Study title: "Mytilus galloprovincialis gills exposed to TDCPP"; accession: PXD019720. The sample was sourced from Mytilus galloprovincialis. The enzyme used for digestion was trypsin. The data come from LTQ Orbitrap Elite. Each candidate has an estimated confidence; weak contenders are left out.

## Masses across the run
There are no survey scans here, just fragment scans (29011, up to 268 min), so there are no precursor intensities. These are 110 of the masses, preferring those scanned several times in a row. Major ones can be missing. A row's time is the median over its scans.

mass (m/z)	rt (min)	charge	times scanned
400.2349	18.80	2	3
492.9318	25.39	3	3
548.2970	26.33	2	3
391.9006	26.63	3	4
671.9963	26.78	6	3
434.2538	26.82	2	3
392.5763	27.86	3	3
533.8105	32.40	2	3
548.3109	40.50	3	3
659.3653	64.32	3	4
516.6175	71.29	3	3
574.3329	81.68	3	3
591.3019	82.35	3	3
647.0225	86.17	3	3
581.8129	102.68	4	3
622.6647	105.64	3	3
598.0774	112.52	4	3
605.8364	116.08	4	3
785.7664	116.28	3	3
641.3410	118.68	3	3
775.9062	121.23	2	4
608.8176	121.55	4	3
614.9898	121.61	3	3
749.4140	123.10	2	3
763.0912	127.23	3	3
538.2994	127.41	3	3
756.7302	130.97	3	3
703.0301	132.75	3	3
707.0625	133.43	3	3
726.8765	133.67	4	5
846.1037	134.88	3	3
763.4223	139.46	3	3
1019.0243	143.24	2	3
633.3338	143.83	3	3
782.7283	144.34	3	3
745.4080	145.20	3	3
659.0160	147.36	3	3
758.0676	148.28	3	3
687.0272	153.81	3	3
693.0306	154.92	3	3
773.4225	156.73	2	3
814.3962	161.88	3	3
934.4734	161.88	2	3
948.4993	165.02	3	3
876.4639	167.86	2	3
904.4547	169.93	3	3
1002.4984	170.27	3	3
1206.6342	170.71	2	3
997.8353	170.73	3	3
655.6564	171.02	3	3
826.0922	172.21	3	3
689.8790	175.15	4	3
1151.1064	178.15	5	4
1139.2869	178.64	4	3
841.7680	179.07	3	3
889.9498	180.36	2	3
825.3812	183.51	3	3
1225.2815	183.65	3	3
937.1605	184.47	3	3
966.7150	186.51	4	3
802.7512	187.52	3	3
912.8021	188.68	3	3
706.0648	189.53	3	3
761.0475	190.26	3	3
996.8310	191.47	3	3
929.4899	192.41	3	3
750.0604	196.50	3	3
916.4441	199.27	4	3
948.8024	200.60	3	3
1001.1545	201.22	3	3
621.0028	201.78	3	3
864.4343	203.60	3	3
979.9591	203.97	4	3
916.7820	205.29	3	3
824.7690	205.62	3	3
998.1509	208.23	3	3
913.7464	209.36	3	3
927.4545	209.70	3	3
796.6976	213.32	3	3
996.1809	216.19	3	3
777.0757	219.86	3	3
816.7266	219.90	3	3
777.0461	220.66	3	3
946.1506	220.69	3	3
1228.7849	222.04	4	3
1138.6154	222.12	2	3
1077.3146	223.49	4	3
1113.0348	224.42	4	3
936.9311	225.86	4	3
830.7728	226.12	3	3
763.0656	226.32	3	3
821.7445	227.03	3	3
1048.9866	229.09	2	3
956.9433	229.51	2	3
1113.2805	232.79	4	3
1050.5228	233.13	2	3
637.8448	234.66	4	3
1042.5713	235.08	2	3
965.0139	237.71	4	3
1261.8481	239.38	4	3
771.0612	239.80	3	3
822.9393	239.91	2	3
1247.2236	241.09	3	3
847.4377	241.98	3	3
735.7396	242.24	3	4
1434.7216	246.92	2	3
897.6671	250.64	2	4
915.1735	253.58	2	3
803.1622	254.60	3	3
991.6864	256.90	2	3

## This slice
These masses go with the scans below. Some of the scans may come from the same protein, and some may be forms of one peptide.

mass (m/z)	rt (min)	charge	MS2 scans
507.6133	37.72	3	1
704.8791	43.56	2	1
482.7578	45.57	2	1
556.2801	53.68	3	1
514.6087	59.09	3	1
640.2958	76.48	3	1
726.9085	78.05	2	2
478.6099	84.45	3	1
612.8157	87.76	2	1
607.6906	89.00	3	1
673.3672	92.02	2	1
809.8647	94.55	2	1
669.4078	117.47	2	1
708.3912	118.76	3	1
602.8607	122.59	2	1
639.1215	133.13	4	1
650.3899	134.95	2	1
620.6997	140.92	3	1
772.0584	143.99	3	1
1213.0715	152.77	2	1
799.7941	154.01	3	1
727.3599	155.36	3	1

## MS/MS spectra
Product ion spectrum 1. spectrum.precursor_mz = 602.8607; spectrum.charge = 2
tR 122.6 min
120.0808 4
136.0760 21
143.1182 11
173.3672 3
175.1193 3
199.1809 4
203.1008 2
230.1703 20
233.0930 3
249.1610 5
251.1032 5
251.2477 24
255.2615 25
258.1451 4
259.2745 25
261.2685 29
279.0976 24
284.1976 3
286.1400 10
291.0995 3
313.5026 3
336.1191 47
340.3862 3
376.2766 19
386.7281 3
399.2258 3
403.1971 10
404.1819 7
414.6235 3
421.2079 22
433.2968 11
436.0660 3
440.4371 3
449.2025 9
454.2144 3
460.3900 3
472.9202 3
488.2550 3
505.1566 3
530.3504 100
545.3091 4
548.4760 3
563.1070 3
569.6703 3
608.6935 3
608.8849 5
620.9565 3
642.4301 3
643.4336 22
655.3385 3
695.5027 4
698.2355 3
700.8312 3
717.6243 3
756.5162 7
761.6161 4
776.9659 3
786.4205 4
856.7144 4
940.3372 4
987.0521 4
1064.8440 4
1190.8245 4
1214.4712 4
ID: YDGIILPGK[TMT6plex] (near certain)
From: Large subunit ribosomal protein L11e (MGAL_10B041348, A0A8B6DFD0)
Fragment assignments:
ion	m/z
immonium Y	136.08
tag ion	230.17
a2	251.10
b2	279.10
internal GII	284.20
internal DGI	286.14
b3	336.12
y1	376.28
internal DGII	399.23
a4	421.21
y2	433.30
b4	449.20
y3	530.35
y4	643.43
y5	756.52

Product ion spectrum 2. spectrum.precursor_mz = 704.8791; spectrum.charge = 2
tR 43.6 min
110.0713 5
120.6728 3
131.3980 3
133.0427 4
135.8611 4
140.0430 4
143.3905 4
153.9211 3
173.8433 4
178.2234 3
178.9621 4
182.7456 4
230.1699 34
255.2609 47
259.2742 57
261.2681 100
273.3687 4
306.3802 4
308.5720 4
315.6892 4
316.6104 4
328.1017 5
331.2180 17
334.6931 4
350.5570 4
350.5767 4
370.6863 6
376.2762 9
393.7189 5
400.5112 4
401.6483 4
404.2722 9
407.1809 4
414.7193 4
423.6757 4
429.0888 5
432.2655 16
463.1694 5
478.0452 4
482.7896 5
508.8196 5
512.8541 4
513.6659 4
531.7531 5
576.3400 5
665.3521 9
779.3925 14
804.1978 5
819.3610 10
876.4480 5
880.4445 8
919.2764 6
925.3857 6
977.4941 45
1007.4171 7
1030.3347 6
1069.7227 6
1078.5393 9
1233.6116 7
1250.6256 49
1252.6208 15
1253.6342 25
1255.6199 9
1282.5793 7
ID: [TMT6plex]-TTPTNC[Carbamidomethyl]EK[TMT6plex] (near certain)
From: Tyrosine-protein kinase ephrin type A/B receptor-like domain-containing protein (MGAL_10B024072, A0A8B6FCM7)
Fragment assignments:
ion	m/z
immonium C(cam)	133.04
tag ion	230.17
b1	331.22
y1	376.28
a2	404.27
b2	432.27
y3	665.35
y4	779.39
y5	880.44
y6	977.49
y7	1078.54

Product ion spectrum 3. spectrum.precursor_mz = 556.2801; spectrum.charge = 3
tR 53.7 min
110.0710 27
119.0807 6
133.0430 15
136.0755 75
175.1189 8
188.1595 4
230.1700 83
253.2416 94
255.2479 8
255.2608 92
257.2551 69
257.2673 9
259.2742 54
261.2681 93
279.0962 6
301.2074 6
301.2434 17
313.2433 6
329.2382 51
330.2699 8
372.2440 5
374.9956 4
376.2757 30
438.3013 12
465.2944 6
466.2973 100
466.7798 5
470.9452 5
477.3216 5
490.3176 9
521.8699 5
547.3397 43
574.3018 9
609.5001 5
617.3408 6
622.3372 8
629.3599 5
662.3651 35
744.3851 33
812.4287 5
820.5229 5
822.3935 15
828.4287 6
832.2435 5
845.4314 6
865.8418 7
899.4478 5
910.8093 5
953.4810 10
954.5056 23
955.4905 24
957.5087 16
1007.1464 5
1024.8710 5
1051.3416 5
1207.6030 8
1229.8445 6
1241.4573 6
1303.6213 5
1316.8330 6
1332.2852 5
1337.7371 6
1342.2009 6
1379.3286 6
ID: [TMT6plex]-VHYDTC[Carbamidomethyl]DGNK[TMT6plex] (near certain)
From: Fibrillin 1 (MGAL_10B019865, A0A8B6FAX5)
Fragment assignments:
ion	m/z
immonium H	110.07
immonium C(cam)	133.04
immonium Y	136.08
tag ion	230.17
a1	301.24
b1	329.24
y1	376.28
a2	438.30
b2	466.30
y2	490.32
y3	547.34
b3	629.36
y4	662.37
b4	744.39
y5	822.39
b5	845.43

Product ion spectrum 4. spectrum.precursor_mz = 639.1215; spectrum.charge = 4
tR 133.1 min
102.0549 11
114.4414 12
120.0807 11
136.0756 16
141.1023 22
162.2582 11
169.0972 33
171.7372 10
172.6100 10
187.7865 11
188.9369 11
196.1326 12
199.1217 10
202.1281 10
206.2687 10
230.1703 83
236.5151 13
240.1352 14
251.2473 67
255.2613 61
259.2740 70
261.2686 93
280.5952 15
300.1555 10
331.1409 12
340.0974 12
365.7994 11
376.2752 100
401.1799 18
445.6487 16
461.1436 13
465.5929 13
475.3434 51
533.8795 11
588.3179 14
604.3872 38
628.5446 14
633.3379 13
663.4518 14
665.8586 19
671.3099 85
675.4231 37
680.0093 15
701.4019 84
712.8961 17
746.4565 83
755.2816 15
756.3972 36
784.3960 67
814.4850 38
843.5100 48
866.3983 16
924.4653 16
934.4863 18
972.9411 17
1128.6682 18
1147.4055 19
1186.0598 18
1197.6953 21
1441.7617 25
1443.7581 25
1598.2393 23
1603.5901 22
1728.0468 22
ID: REDVGNLILK[TMT6plex]DDLPAAEVK[TMT6plex] (near certain)
From: Fibrillin 1 (MGAL_10B019865, A0A8B6FAX5)
Fragment assignments:
ion	m/z
immonium E	102.05
tag ion	230.17
internal PAA	240.14
internal AEV	300.16
y1	376.28
b3	401.18
y2	475.34
internal K[TMT6plex]DD	588.32
y3	604.39
b6	671.31
y4	675.42
internal LK[TMT6plex]DD	701.40
y5	746.46
a7	756.40
b7	784.40
y6	843.51

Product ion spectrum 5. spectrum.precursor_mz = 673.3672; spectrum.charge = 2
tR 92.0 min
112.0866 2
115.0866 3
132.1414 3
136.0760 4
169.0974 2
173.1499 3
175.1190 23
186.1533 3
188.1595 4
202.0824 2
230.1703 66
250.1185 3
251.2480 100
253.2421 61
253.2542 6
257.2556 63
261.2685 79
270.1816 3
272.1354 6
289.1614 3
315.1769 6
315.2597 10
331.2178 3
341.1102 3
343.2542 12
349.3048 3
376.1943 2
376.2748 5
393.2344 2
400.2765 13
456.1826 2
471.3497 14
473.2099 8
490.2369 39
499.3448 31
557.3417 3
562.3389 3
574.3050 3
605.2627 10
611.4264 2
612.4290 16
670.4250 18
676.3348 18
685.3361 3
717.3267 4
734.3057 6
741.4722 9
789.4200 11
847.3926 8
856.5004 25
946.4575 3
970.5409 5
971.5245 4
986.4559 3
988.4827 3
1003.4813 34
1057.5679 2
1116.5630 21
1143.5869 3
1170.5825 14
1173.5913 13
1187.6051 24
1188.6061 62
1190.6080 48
ID: [TMT6plex]-LGVIEDNSNR (near certain)
From: Heat shock protein 90kDa beta (MGAL_10B072105, A0A8B6BR27)
Fragment assignments:
ion	m/z
immonium R-NH3	112.09
y1	175.12
tag ion	230.17
internal GVI	270.18
y2-NH3	272.14
y2	289.16
a1	315.26
b1	343.25
y3	376.19
b2	400.28
a3	471.35
y4-NH3	473.21
y4	490.24
b3	499.34
y5	605.26
b4	612.43
y6	734.31
b5	741.47
y7	847.39
b6	856.50
y8	946.46
b7	970.54
y9-NH3	986.46
y9	1003.48
b8	1057.57

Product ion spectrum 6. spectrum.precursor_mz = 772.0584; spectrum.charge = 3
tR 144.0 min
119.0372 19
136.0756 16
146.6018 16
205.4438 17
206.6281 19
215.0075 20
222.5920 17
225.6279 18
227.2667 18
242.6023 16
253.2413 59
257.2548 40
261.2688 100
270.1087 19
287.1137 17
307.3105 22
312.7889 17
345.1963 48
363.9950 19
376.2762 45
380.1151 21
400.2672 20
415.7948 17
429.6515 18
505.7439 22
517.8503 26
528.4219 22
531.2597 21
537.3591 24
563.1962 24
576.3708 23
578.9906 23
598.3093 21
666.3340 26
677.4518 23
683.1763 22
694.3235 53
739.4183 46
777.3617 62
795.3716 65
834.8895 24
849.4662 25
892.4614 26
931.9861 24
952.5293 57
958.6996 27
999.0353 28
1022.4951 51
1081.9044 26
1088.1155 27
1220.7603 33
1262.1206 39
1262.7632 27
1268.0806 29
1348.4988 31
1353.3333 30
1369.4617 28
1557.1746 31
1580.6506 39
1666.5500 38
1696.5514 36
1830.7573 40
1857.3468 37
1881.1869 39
ID: [TMT6plex]-N[Deamidated]GEYTINPDGAGGVESFK[TMT6plex] (near certain)
From: Fibrillin 1 (MGAL_10B019865, A0A8B6FAX5)
Fragment assignments:
ion	m/z
immonium Y	136.08
internal PDG	270.11
b1	345.20
y1	376.28
b3	531.26
y10(2+)	598.31
b4	694.32
y4	739.42
b5-H2O	777.36
b5	795.37
y15(2+)	892.46
y7	952.53
b7	1022.50

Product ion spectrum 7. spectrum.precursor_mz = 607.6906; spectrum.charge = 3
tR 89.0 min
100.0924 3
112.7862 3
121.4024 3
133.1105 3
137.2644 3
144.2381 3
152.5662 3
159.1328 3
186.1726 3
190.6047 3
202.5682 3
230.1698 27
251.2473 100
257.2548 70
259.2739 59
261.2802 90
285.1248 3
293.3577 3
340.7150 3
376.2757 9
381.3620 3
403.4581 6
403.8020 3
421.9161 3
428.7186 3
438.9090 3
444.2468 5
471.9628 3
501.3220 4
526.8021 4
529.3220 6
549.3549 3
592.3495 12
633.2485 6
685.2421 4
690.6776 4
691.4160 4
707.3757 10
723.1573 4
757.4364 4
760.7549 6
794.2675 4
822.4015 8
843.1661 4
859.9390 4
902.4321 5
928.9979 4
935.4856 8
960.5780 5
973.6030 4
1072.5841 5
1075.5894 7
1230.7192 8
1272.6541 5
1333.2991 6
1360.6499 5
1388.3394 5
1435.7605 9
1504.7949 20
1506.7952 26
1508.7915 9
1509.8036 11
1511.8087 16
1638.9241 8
ID: [TMT6plex]-EGLK[TMT6plex]LDDSEK[TMT6plex] (very likely)
From: Heat shock protein 90kDa beta (MGAL_10B072105, A0A8B6BR27)
Fragment assignments:
ion	m/z
tag ion	230.17
y1	376.28
a3	501.32
b3	529.32
y3	592.35
y4	707.38
y5	822.40
y6	935.49

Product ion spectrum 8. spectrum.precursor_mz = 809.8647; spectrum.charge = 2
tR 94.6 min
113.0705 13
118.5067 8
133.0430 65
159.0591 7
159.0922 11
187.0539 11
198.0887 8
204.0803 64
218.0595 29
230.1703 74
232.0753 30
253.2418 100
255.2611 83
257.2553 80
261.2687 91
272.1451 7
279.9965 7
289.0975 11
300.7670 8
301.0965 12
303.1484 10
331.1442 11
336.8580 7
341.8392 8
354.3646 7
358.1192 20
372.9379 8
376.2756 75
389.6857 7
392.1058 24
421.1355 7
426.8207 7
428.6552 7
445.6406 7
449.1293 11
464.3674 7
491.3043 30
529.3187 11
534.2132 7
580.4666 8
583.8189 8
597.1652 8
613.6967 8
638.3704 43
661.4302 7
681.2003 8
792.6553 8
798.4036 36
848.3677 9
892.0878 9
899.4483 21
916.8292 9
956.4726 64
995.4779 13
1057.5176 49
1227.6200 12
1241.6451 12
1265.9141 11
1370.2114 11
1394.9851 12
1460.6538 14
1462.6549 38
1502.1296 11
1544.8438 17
ID: C[Carbamidomethyl]AC[Carbamidomethyl]GLTGTC[Carbamidomethyl]FDK[TMT6plex] (near certain)
From: Fibrillin 1 (MGAL_10B019865, A0A8B6FAX5)
Fragment assignments:
ion	m/z
a1	133.04
a2	204.08
tag ion	230.17
b2	232.08
internal AC[Carbamidomethyl]G	289.10
internal C[Carbamidomethyl]GL	331.14
y1	376.28
b3	392.11
a4	421.14
b4	449.13
y2	491.30
y3	638.37
y4	798.40
y5	899.45
y6	956.47
y7	1057.52
y9	1227.62

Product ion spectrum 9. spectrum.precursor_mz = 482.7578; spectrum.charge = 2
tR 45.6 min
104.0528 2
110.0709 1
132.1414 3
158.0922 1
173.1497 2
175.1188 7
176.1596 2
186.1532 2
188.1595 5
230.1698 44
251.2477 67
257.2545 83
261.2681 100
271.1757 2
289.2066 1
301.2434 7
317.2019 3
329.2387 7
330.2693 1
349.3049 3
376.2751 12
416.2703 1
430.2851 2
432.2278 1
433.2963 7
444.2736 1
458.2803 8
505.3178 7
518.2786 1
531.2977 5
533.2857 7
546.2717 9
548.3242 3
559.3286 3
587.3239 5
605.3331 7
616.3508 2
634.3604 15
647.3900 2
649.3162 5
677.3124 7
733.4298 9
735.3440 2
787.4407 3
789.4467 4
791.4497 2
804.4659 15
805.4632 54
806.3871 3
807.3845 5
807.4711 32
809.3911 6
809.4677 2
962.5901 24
ID: [TMT6plex]-SDGGMIR (very likely)
From: Fibrillin 1 (MGAL_10B019865, A0A8B6FAX5)
Fragment assignments:
ion	m/z
immonium M	104.05
y1-NH3	158.09
y1	175.12
tag ion	230.17
y2-NH3	271.18
a1	289.21
b1	317.20
b2	432.23
a4	518.28
y5	533.29
b4	546.27
a5	649.32
b5	677.31

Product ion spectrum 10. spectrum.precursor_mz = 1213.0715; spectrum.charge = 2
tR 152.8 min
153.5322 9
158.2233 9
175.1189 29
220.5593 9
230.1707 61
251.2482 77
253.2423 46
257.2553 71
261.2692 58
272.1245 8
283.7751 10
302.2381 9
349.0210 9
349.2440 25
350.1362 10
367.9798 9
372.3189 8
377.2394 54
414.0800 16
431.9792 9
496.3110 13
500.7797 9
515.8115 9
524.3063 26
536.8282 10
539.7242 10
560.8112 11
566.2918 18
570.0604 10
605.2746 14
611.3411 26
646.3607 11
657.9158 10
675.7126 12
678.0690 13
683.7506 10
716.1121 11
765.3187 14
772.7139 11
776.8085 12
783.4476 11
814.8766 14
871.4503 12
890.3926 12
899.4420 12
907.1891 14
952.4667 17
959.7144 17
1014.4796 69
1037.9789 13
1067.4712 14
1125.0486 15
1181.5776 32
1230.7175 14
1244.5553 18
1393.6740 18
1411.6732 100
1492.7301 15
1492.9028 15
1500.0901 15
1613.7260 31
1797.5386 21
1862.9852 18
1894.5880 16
ID: [TMT6plex]-FFSSNSDTEQTSLGEYVER (near certain)
From: Heat shock protein 90kDa beta (MGAL_10B072105, A0A8B6BR27)
Fragment assignments:
ion	m/z
y1	175.12
tag ion	230.17
a1	349.24
internal GEY	350.14
b1	377.24
a2	496.31
b2	524.31
y4	566.29
b3	611.34
a6	871.45
b6	899.44
y8	952.47
b7	1014.48
y10	1181.58
b9	1244.56
y12-H2O	1393.67
y12	1411.67
y14	1613.73

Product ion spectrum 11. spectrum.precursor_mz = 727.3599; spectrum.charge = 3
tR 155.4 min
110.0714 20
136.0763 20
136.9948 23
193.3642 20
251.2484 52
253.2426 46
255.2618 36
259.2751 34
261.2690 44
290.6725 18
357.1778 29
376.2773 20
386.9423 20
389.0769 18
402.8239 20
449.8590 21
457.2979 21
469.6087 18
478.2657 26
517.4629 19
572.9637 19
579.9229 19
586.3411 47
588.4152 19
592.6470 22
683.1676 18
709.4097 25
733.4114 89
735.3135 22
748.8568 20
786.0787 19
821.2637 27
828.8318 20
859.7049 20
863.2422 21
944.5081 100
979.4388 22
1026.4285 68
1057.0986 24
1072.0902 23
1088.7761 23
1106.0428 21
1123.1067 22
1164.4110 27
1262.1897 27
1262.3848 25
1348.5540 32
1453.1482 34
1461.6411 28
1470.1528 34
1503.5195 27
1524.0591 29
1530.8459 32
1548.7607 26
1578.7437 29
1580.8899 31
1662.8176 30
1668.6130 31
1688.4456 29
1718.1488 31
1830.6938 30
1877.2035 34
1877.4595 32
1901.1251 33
ID: [TMT6plex]-VQEFPNPIYQVEDC[Carbamidomethyl]GR (likely)
From: TPM domain-containing protein (MGAL_10B078423, A0A8B6H245), if the peptide is right
Fragment assignments:
ion	m/z
immonium Y	136.08
b2	457.30
b3	586.34
b4	733.41
y6	735.31
b6	944.51
y8	1026.43

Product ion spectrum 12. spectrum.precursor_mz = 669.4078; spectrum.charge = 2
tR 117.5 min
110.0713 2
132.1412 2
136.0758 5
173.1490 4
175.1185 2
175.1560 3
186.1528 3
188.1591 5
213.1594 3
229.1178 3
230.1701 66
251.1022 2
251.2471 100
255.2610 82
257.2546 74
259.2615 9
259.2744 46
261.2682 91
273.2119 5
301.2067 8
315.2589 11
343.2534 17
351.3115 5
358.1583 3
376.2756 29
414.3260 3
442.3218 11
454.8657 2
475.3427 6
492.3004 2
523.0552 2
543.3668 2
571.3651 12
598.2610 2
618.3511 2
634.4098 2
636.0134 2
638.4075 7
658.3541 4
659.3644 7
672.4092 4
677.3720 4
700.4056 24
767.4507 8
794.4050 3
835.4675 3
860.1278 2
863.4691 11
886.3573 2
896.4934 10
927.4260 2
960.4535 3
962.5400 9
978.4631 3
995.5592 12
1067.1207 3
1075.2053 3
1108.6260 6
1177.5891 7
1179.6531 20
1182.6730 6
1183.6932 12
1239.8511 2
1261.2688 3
ID: [TMT6plex]-LVEEYVK[TMT6plex] (near certain)
From: Heterogeneous nuclear ribonucleoprotein U-like protein 1 (MGAL_10B089237, A0A8B6GMB0)
Fragment assignments:
ion	m/z
immonium Y	136.08
tag ion	230.17
a1	315.26
b1	343.25
internal VEE	358.16
y1	376.28
a2	414.33
b2	442.32
y2	475.34
a3	543.37
b3	571.37
y3	638.41
a4	672.41
b4	700.41
y4	767.45
b5	863.47
y5	896.49
b6	962.54
y6	995.56

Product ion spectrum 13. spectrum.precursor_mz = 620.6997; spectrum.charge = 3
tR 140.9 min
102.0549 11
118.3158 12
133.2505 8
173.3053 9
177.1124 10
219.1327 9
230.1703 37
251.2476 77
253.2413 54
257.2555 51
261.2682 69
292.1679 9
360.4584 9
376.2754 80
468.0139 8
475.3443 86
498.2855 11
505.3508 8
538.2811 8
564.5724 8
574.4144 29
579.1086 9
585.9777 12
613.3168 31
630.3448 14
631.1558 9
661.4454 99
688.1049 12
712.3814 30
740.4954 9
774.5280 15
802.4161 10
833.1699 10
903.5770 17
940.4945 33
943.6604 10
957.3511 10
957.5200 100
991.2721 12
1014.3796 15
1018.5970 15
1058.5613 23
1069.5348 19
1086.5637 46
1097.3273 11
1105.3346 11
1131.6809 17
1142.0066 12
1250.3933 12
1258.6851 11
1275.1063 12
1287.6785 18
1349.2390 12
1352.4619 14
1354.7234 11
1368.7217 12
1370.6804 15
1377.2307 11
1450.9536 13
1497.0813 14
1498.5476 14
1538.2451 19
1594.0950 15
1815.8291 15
ID: [TMT6plex]-REDVLDELSVVK[TMT6plex] (near certain)
From: Centrosomal protein CEP128 (MGAL_10B056176, A0A8B6FR98)
Fragment assignments:
ion	m/z
immonium E	102.05
tag ion	230.17
y1	376.28
y2	475.34
b2-NH3	498.29
y3	574.41
b3-NH3	613.32
b3	630.34
y4	661.45
b4-NH3	712.38
y5	774.53
y6	903.58
b6-NH3	940.49
b6	957.52
y7	1018.60
a7	1058.56
b7-NH3	1069.53
b7	1086.56
y8	1131.68
b10-NH3	1368.72

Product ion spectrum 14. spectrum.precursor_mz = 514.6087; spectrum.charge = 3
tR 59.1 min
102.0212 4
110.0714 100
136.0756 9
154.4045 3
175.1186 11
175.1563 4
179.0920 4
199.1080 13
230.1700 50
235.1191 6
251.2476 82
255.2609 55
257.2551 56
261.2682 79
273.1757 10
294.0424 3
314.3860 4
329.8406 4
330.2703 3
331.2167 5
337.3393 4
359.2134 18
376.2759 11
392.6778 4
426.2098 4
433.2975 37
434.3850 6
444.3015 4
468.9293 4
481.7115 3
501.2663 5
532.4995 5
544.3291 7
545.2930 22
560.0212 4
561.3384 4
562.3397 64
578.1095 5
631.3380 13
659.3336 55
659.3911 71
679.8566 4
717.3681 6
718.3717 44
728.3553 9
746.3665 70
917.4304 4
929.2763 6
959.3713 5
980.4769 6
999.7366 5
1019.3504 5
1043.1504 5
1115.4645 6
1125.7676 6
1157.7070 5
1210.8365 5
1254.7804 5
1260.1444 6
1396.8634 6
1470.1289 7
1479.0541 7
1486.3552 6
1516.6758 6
ID: [TMT6plex]-EWNSHPEGK[TMT6plex] (near certain)
From: EF-hand domain-containing protein (MGAL_10B057495, A0A8B6G050)
Fragment assignments:
ion	m/z
immonium H	110.07
tag ion	230.17
internal HP	235.12
a1	331.22
b1	359.21
y1	376.28
y2	433.30
y3-H2O	544.33
b2	545.29
y3	562.34
a3	631.34
b3	659.33
y4	659.39
a4	718.37
b4-H2O	728.36
b4	746.37
b6	980.48

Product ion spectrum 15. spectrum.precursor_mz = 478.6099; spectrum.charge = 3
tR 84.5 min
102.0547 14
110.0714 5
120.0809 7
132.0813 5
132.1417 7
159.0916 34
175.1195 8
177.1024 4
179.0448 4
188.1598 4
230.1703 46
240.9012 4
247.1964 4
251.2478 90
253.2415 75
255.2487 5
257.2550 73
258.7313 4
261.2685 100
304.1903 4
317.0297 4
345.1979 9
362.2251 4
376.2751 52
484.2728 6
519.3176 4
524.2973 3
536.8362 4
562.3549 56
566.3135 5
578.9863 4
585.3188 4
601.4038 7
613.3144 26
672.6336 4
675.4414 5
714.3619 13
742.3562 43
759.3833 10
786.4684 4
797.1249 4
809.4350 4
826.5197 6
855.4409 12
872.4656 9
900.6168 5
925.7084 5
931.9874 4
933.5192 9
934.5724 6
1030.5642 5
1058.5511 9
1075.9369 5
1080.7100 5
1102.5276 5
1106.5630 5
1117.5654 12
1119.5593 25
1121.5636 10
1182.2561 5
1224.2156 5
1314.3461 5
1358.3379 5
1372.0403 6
ID: [TMT6plex]-DREELWK[TMT6plex] (very likely)
From: Serine/threonine-protein phosphatase 2A regulatory subunit B (MGAL_10B090724, A0A8B6ER58)
Fragment assignments:
ion	m/z
immonium E	102.05
immonium W	159.09
tag ion	230.17
b1	345.20
y1	376.28
b2-NH3	484.27
y2	562.35
b3-NH3	613.31
y3	675.44
b4-NH3	742.36
b4	759.38
y4-H2O	786.47
b5-NH3	855.44
b5	872.47
y5	933.52
b6	1058.55

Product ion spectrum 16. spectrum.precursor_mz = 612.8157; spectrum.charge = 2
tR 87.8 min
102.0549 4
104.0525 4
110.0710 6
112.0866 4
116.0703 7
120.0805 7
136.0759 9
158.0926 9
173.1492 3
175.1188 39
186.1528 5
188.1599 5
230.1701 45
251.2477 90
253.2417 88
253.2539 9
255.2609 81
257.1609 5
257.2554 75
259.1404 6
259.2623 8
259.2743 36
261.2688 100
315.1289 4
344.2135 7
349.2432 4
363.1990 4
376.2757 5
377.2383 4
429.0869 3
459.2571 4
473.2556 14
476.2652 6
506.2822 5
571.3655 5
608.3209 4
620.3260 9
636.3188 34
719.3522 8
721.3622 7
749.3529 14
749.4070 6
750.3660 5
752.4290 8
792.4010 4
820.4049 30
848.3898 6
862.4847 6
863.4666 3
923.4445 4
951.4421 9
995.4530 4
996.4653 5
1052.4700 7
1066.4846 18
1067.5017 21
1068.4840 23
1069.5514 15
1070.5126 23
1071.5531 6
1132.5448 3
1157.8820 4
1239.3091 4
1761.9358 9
ID: [TMT6plex]-FENEAMVR (near certain)
From: Fibrillin 1 (MGAL_10B019865, A0A8B6FAX5)
Fragment assignments:
ion	m/z
immonium E	102.05
immonium M	104.05
immonium R-NH3	112.09
immonium F	120.08
y1-NH3	158.09
y1	175.12
tag ion	230.17
y2-NH3	257.16
a1	349.24
b1	377.24
y4	476.27
b2	506.28
b3	620.33
y6	719.35
b5	820.40
y7	848.39
a6	923.44
b6	951.44
Another precursor seems to contribute: [TMT6plex]-NEYILSTR/2 at m/z 612.84, with y3 363.20, b2 473.26, b3 636.32, b4 749.41, y6 752.43, b5 862.48

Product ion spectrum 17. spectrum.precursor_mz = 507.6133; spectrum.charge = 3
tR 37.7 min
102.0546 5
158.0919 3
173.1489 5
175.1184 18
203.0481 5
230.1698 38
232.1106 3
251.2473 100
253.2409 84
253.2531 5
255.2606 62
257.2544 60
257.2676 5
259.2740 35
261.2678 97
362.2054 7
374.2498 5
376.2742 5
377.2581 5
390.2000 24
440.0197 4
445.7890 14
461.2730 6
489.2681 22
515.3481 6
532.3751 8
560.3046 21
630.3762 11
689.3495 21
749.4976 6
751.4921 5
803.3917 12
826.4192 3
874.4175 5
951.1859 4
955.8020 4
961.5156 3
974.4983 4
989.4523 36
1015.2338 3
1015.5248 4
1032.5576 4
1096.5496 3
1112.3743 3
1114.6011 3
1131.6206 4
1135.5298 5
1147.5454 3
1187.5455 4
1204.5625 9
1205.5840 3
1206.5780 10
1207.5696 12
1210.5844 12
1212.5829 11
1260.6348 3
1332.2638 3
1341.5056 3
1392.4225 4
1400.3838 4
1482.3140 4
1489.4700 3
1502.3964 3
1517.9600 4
ID: [TMT6plex]-C[Carbamidomethyl]VAENADK[TMT6plex]R (near certain)
From: Heterogeneous nuclear ribonucleoprotein U-like protein 1 (MGAL_10B089237, A0A8B6GMB0)
Fragment assignments:
ion	m/z
immonium E	102.05
y1-NH3	158.09
y1	175.12
tag ion	230.17
a1	362.21
b1	390.20
a2	461.27
b2	489.27
y2-NH3	515.35
y2	532.38
b3	560.30
y3-NH3	630.38
b4	689.35
b5	803.39
b6	874.42
y6	961.52
b7	989.45
y7-NH3	1015.52
y7	1032.56
y8-NH3	1114.60
y8	1131.62

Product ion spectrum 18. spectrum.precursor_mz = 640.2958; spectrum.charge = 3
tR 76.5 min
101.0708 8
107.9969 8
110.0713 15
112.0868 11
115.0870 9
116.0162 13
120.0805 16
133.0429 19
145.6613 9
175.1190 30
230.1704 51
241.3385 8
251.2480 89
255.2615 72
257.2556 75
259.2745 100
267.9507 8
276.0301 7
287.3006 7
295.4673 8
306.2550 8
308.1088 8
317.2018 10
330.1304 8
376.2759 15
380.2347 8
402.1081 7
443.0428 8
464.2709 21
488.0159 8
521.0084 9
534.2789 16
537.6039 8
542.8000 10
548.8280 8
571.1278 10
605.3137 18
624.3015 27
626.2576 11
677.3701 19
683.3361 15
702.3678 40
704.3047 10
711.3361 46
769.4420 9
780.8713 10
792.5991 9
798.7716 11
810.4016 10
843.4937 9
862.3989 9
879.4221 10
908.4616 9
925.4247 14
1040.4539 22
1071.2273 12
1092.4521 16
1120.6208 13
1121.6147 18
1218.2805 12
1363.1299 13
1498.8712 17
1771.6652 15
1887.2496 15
ID: [TMT6plex]-SFC[Carbamidomethyl]SVDDC[Carbamidomethyl]PAGYRR (near certain)
From: Tyrosine-protein kinase ephrin type A/B receptor-like domain-containing protein (MGAL_10B024072, A0A8B6FCM7)
Fragment assignments:
ion	m/z
immonium R-NH3	112.09
immonium F	120.08
immonium C(cam)	133.04
y1	175.12
tag ion	230.17
b1	317.20
internal VDD	330.13
b2	464.27
y4-NH3	534.28
y5-NH3	605.31
b3	624.30
a4	683.34
y6-NH3	702.37
b4	711.34
b5	810.40
y7-NH3	862.40
y7	879.42
b6	925.42
b7	1040.45
y9-NH3	1092.45

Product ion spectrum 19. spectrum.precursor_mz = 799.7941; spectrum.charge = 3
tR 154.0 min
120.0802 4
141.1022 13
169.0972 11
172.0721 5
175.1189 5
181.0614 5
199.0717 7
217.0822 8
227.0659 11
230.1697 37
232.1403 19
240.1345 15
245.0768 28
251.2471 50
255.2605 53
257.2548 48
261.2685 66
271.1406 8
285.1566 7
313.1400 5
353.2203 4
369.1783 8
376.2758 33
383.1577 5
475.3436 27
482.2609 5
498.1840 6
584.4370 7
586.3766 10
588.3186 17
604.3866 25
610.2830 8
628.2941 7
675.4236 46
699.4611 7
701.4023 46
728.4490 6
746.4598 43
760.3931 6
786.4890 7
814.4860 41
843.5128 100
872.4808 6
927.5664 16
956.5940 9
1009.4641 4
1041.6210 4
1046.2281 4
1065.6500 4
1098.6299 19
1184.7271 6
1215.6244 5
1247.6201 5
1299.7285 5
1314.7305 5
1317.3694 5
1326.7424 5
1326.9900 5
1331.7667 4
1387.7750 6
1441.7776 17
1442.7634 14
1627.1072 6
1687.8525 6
Compared with scan 4, the neutral mass is about 156.10 Da lighter. Shared peaks include scan 4's y1, y2, y3, y4, y5 and y6. Moved by the same mass: scan 4's b3 to 245.08 (b2 here), b7 to 628.29 (b6 here).
ID: EDVGNLILK[TMT6plex]DDLPAAEVK[TMT6plex] (near certain)
From: Fibrillin 1 (MGAL_10B019865, A0A8B6FAX5)
Fragment assignments:
ion	m/z
a2	217.08
b2-H2O	227.07
tag ion	230.17
internal PAA	240.13
b2	245.08
internal VGN	271.14
internal GNL	285.16
internal LPAA	353.22
internal PAAE	369.18
y1	376.28
b4-H2O	383.16
y2	475.34
b5-NH3	498.18
internal ILK[TMT6plex]	584.44
y3-H2O	586.38
internal K[TMT6plex]DD	588.32
y3	604.39
b6-H2O	610.28
b6	628.29
y4	675.42
internal ILK[TMT6plex]D	699.46
internal LK[TMT6plex]DD	701.40
y5-H2O	728.45
y5	746.46
y6	843.51
y7	956.59
b10	1326.74
b11	1441.78

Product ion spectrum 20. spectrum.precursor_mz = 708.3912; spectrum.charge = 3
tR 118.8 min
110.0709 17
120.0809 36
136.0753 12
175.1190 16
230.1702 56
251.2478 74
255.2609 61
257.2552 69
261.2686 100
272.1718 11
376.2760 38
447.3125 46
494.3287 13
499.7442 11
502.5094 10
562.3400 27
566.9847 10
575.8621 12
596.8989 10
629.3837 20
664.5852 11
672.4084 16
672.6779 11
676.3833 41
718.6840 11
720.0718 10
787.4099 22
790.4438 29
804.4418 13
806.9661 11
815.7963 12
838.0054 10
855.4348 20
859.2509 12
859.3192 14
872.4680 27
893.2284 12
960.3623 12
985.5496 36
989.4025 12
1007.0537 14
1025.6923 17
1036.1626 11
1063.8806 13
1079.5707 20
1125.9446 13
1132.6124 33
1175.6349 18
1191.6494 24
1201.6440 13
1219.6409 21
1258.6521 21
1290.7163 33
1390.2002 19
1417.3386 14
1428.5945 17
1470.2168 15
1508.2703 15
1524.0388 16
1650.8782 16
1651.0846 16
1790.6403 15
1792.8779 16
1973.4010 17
ID: [TMT6plex]-RVEEELFSVQNDAK[TMT6plex] isolated at M+1 (near certain)
From: Centrosomal protein CEP128 (MGAL_10B056176, A0A8B6FR98)
Fragment assignments:
ion	m/z
immonium F	120.08
tag ion	230.17
y1	376.28
y2	447.31
y3	562.34
y4	676.38
y5-NH3	787.41
y5	804.44
b5-NH3	855.43
b5	872.47
b6	985.55
b7	1132.61
b8-H2O	1201.64

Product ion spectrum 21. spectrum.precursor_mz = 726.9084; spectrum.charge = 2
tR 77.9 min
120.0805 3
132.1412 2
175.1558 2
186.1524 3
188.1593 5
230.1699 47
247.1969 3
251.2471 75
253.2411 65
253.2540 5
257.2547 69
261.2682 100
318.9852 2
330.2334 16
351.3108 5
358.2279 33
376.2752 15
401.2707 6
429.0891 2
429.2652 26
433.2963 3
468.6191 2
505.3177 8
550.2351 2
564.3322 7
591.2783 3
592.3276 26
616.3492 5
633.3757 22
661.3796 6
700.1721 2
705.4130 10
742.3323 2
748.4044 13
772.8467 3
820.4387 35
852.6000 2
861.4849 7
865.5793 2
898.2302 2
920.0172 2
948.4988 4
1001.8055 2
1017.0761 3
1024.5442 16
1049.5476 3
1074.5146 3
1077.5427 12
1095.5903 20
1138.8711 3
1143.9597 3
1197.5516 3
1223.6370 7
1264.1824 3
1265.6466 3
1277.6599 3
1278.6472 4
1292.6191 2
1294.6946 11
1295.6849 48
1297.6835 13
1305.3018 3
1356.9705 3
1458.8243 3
ID: [TMT6plex]-QAYIDQEK[TMT6plex] (near certain)
From: Dolichyl-diphosphooligosaccharide--protein glycosyltransferase subunit 1 (MGAL_10B066712, A0A8B6DCU4)
Fragment assignments:
ion	m/z
tag ion	230.17
a1	330.23
b1	358.23
y1	376.28
a2	401.27
b2	429.27
y2	505.32
a3	564.33
b3	592.33
y3-NH3	616.35
y3	633.38
b4	705.41
y4	748.40
b5	820.44
y5	861.48
b6	948.50
y6	1024.54
a7	1049.55
b7	1077.54
y7	1095.59

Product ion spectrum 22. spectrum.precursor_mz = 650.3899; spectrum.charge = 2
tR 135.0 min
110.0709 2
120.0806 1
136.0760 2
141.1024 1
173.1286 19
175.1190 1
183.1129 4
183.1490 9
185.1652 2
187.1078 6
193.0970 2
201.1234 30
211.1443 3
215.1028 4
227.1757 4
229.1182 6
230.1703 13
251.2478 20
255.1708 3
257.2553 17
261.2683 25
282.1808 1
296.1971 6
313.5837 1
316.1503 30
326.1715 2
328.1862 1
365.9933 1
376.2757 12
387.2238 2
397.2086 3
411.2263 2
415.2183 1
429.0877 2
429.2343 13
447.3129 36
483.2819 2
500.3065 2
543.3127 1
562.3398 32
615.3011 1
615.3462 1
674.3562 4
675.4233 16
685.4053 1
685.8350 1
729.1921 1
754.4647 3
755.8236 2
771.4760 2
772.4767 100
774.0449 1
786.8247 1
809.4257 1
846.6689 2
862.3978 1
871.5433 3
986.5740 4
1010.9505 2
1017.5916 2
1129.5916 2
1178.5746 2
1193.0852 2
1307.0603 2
ID: LSLDVPLDAK[TMT6plex] (near certain)
From: Heat shock protein 90kDa beta (MGAL_10B072105, A0A8B6BR27)
Fragment assignments:
ion	m/z
a2	173.13
b2-H2O	183.11
internal PL-CO	183.15
internal DV-CO	187.11
b2	201.12
internal PL	211.14
internal DV	215.10
internal LD	229.12
tag ion	230.17
b3-H2O	296.20
internal SLD	316.15
internal PLD	326.17
internal LDV	328.19
y1	376.28
internal PLDA	397.21
b4-H2O	411.23
internal SLDV	415.22
b4	429.23
y2	447.31
y3	562.34
y4	675.42
y5-H2O	754.46
y5	772.48
y6	871.54
y7	986.57

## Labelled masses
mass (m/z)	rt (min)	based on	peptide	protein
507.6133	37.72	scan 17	[TMT6plex]-C[Carbamidomethyl]VAENADK[TMT6plex]R	Heterogeneous nuclear ribonucleoprotein U-like protein 1 (A0A8B6GMB0)
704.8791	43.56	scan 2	[TMT6plex]-TTPTNC[Carbamidomethyl]EK[TMT6plex]	Tyrosine-protein kinase ephrin type A/B receptor-like domain-containing protein (A0A8B6FCM7)
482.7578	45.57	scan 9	[TMT6plex]-SDGGMIR	Fibrillin 1 (A0A8B6FAX5)
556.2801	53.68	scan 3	[TMT6plex]-VHYDTC[Carbamidomethyl]DGNK[TMT6plex]	Fibrillin 1 (A0A8B6FAX5)
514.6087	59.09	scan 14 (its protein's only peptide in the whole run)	[TMT6plex]-EWNSHPEGK[TMT6plex]	EF-hand domain-containing protein (A0A8B6G050) (rests on one peptide)
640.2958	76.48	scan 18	[TMT6plex]-SFC[Carbamidomethyl]SVDDC[Carbamidomethyl]PAGYRR	Tyrosine-protein kinase ephrin type A/B receptor-like domain-containing protein (A0A8B6FCM7)
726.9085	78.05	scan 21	[TMT6plex]-QAYIDQEK[TMT6plex]	Dolichyl-diphosphooligosaccharide--protein glycosyltransferase subunit 1 (A0A8B6DCU4)
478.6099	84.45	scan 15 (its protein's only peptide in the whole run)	[TMT6plex]-DREELWK[TMT6plex]	Serine/threonine-protein phosphatase 2A regulatory subunit B (A0A8B6ER58) (rests on one peptide)
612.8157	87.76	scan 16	[TMT6plex]-FENEAMVR	Fibrillin 1 (A0A8B6FAX5)
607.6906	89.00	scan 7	[TMT6plex]-EGLK[TMT6plex]LDDSEK[TMT6plex]	Heat shock protein 90kDa beta (A0A8B6BR27)
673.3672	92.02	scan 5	[TMT6plex]-LGVIEDNSNR	Heat shock protein 90kDa beta (A0A8B6BR27)
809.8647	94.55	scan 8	C[Carbamidomethyl]AC[Carbamidomethyl]GLTGTC[Carbamidomethyl]FDK[TMT6plex]	Fibrillin 1 (A0A8B6FAX5)
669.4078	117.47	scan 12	[TMT6plex]-LVEEYVK[TMT6plex]	Heterogeneous nuclear ribonucleoprotein U-like protein 1 (A0A8B6GMB0)
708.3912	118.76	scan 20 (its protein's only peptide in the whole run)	[TMT6plex]-RVEEELFSVQNDAK[TMT6plex] isolated at M+1	Centrosomal protein CEP128 (A0A8B6FR98) (rests on one peptide)
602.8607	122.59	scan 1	YDGIILPGK[TMT6plex]	Large subunit ribosomal protein L11e (A0A8B6DFD0)
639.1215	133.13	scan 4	REDVGNLILK[TMT6plex]DDLPAAEVK[TMT6plex]	Fibrillin 1 (A0A8B6FAX5)
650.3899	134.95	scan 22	LSLDVPLDAK[TMT6plex]	Heat shock protein 90kDa beta (A0A8B6BR27)
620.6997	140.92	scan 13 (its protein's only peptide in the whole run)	[TMT6plex]-REDVLDELSVVK[TMT6plex]	Centrosomal protein CEP128 (A0A8B6FR98) (rests on one peptide)
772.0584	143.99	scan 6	[TMT6plex]-N[Deamidated]GEYTINPDGAGGVESFK[TMT6plex]	Fibrillin 1 (A0A8B6FAX5)
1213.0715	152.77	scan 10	[TMT6plex]-FFSSNSDTEQTSLGEYVER	Heat shock protein 90kDa beta (A0A8B6BR27)
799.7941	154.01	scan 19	EDVGNLILK[TMT6plex]DDLPAAEVK[TMT6plex]	Fibrillin 1 (A0A8B6FAX5)
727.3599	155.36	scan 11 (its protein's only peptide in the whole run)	[TMT6plex]-VQEFPNPIYQVEDC[Carbamidomethyl]GR (uncertain)	TPM domain-containing protein (A0A8B6H245), if the peptide is right (rests on one peptide)

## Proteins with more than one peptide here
- Scans 2 and 18: 2 peptides of Tyrosine-protein kinase ephrin type A/B receptor-like domain-containing protein (MGAL_10B024072, A0A8B6FCM7). These scans cover residues 70-77 and 165-178 of its 377 residues.
- Scans 3, 4, 6, 8, 9, 16 and 19: 7 peptides of Fibrillin 1 (MGAL_10B019865, A0A8B6FAX5). These scans cover residues 27-38, 255-273, 305-330, 404-413 and 455-461 of its 663 residues.
- Scans 5, 7, 10 and 22: 4 peptides of Heat shock protein 90kDa beta (MGAL_10B072105, A0A8B6BR27). These scans cover residues 502-511, 520-538, 602-611 and 753-762 of its 1209 residues.
- Scans 12 and 17: 2 peptides of Heterogeneous nuclear ribonucleoprotein U-like protein 1 (MGAL_10B089237, A0A8B6GMB0). These scans cover residues 442-450 and 591-597 of its 823 residues.
- Scans 13 and 20: 2 peptides of Centrosomal protein CEP128 (MGAL_10B056176, A0A8B6FR98). These scans cover residues 68-81 and 176-187 of its 329 residues.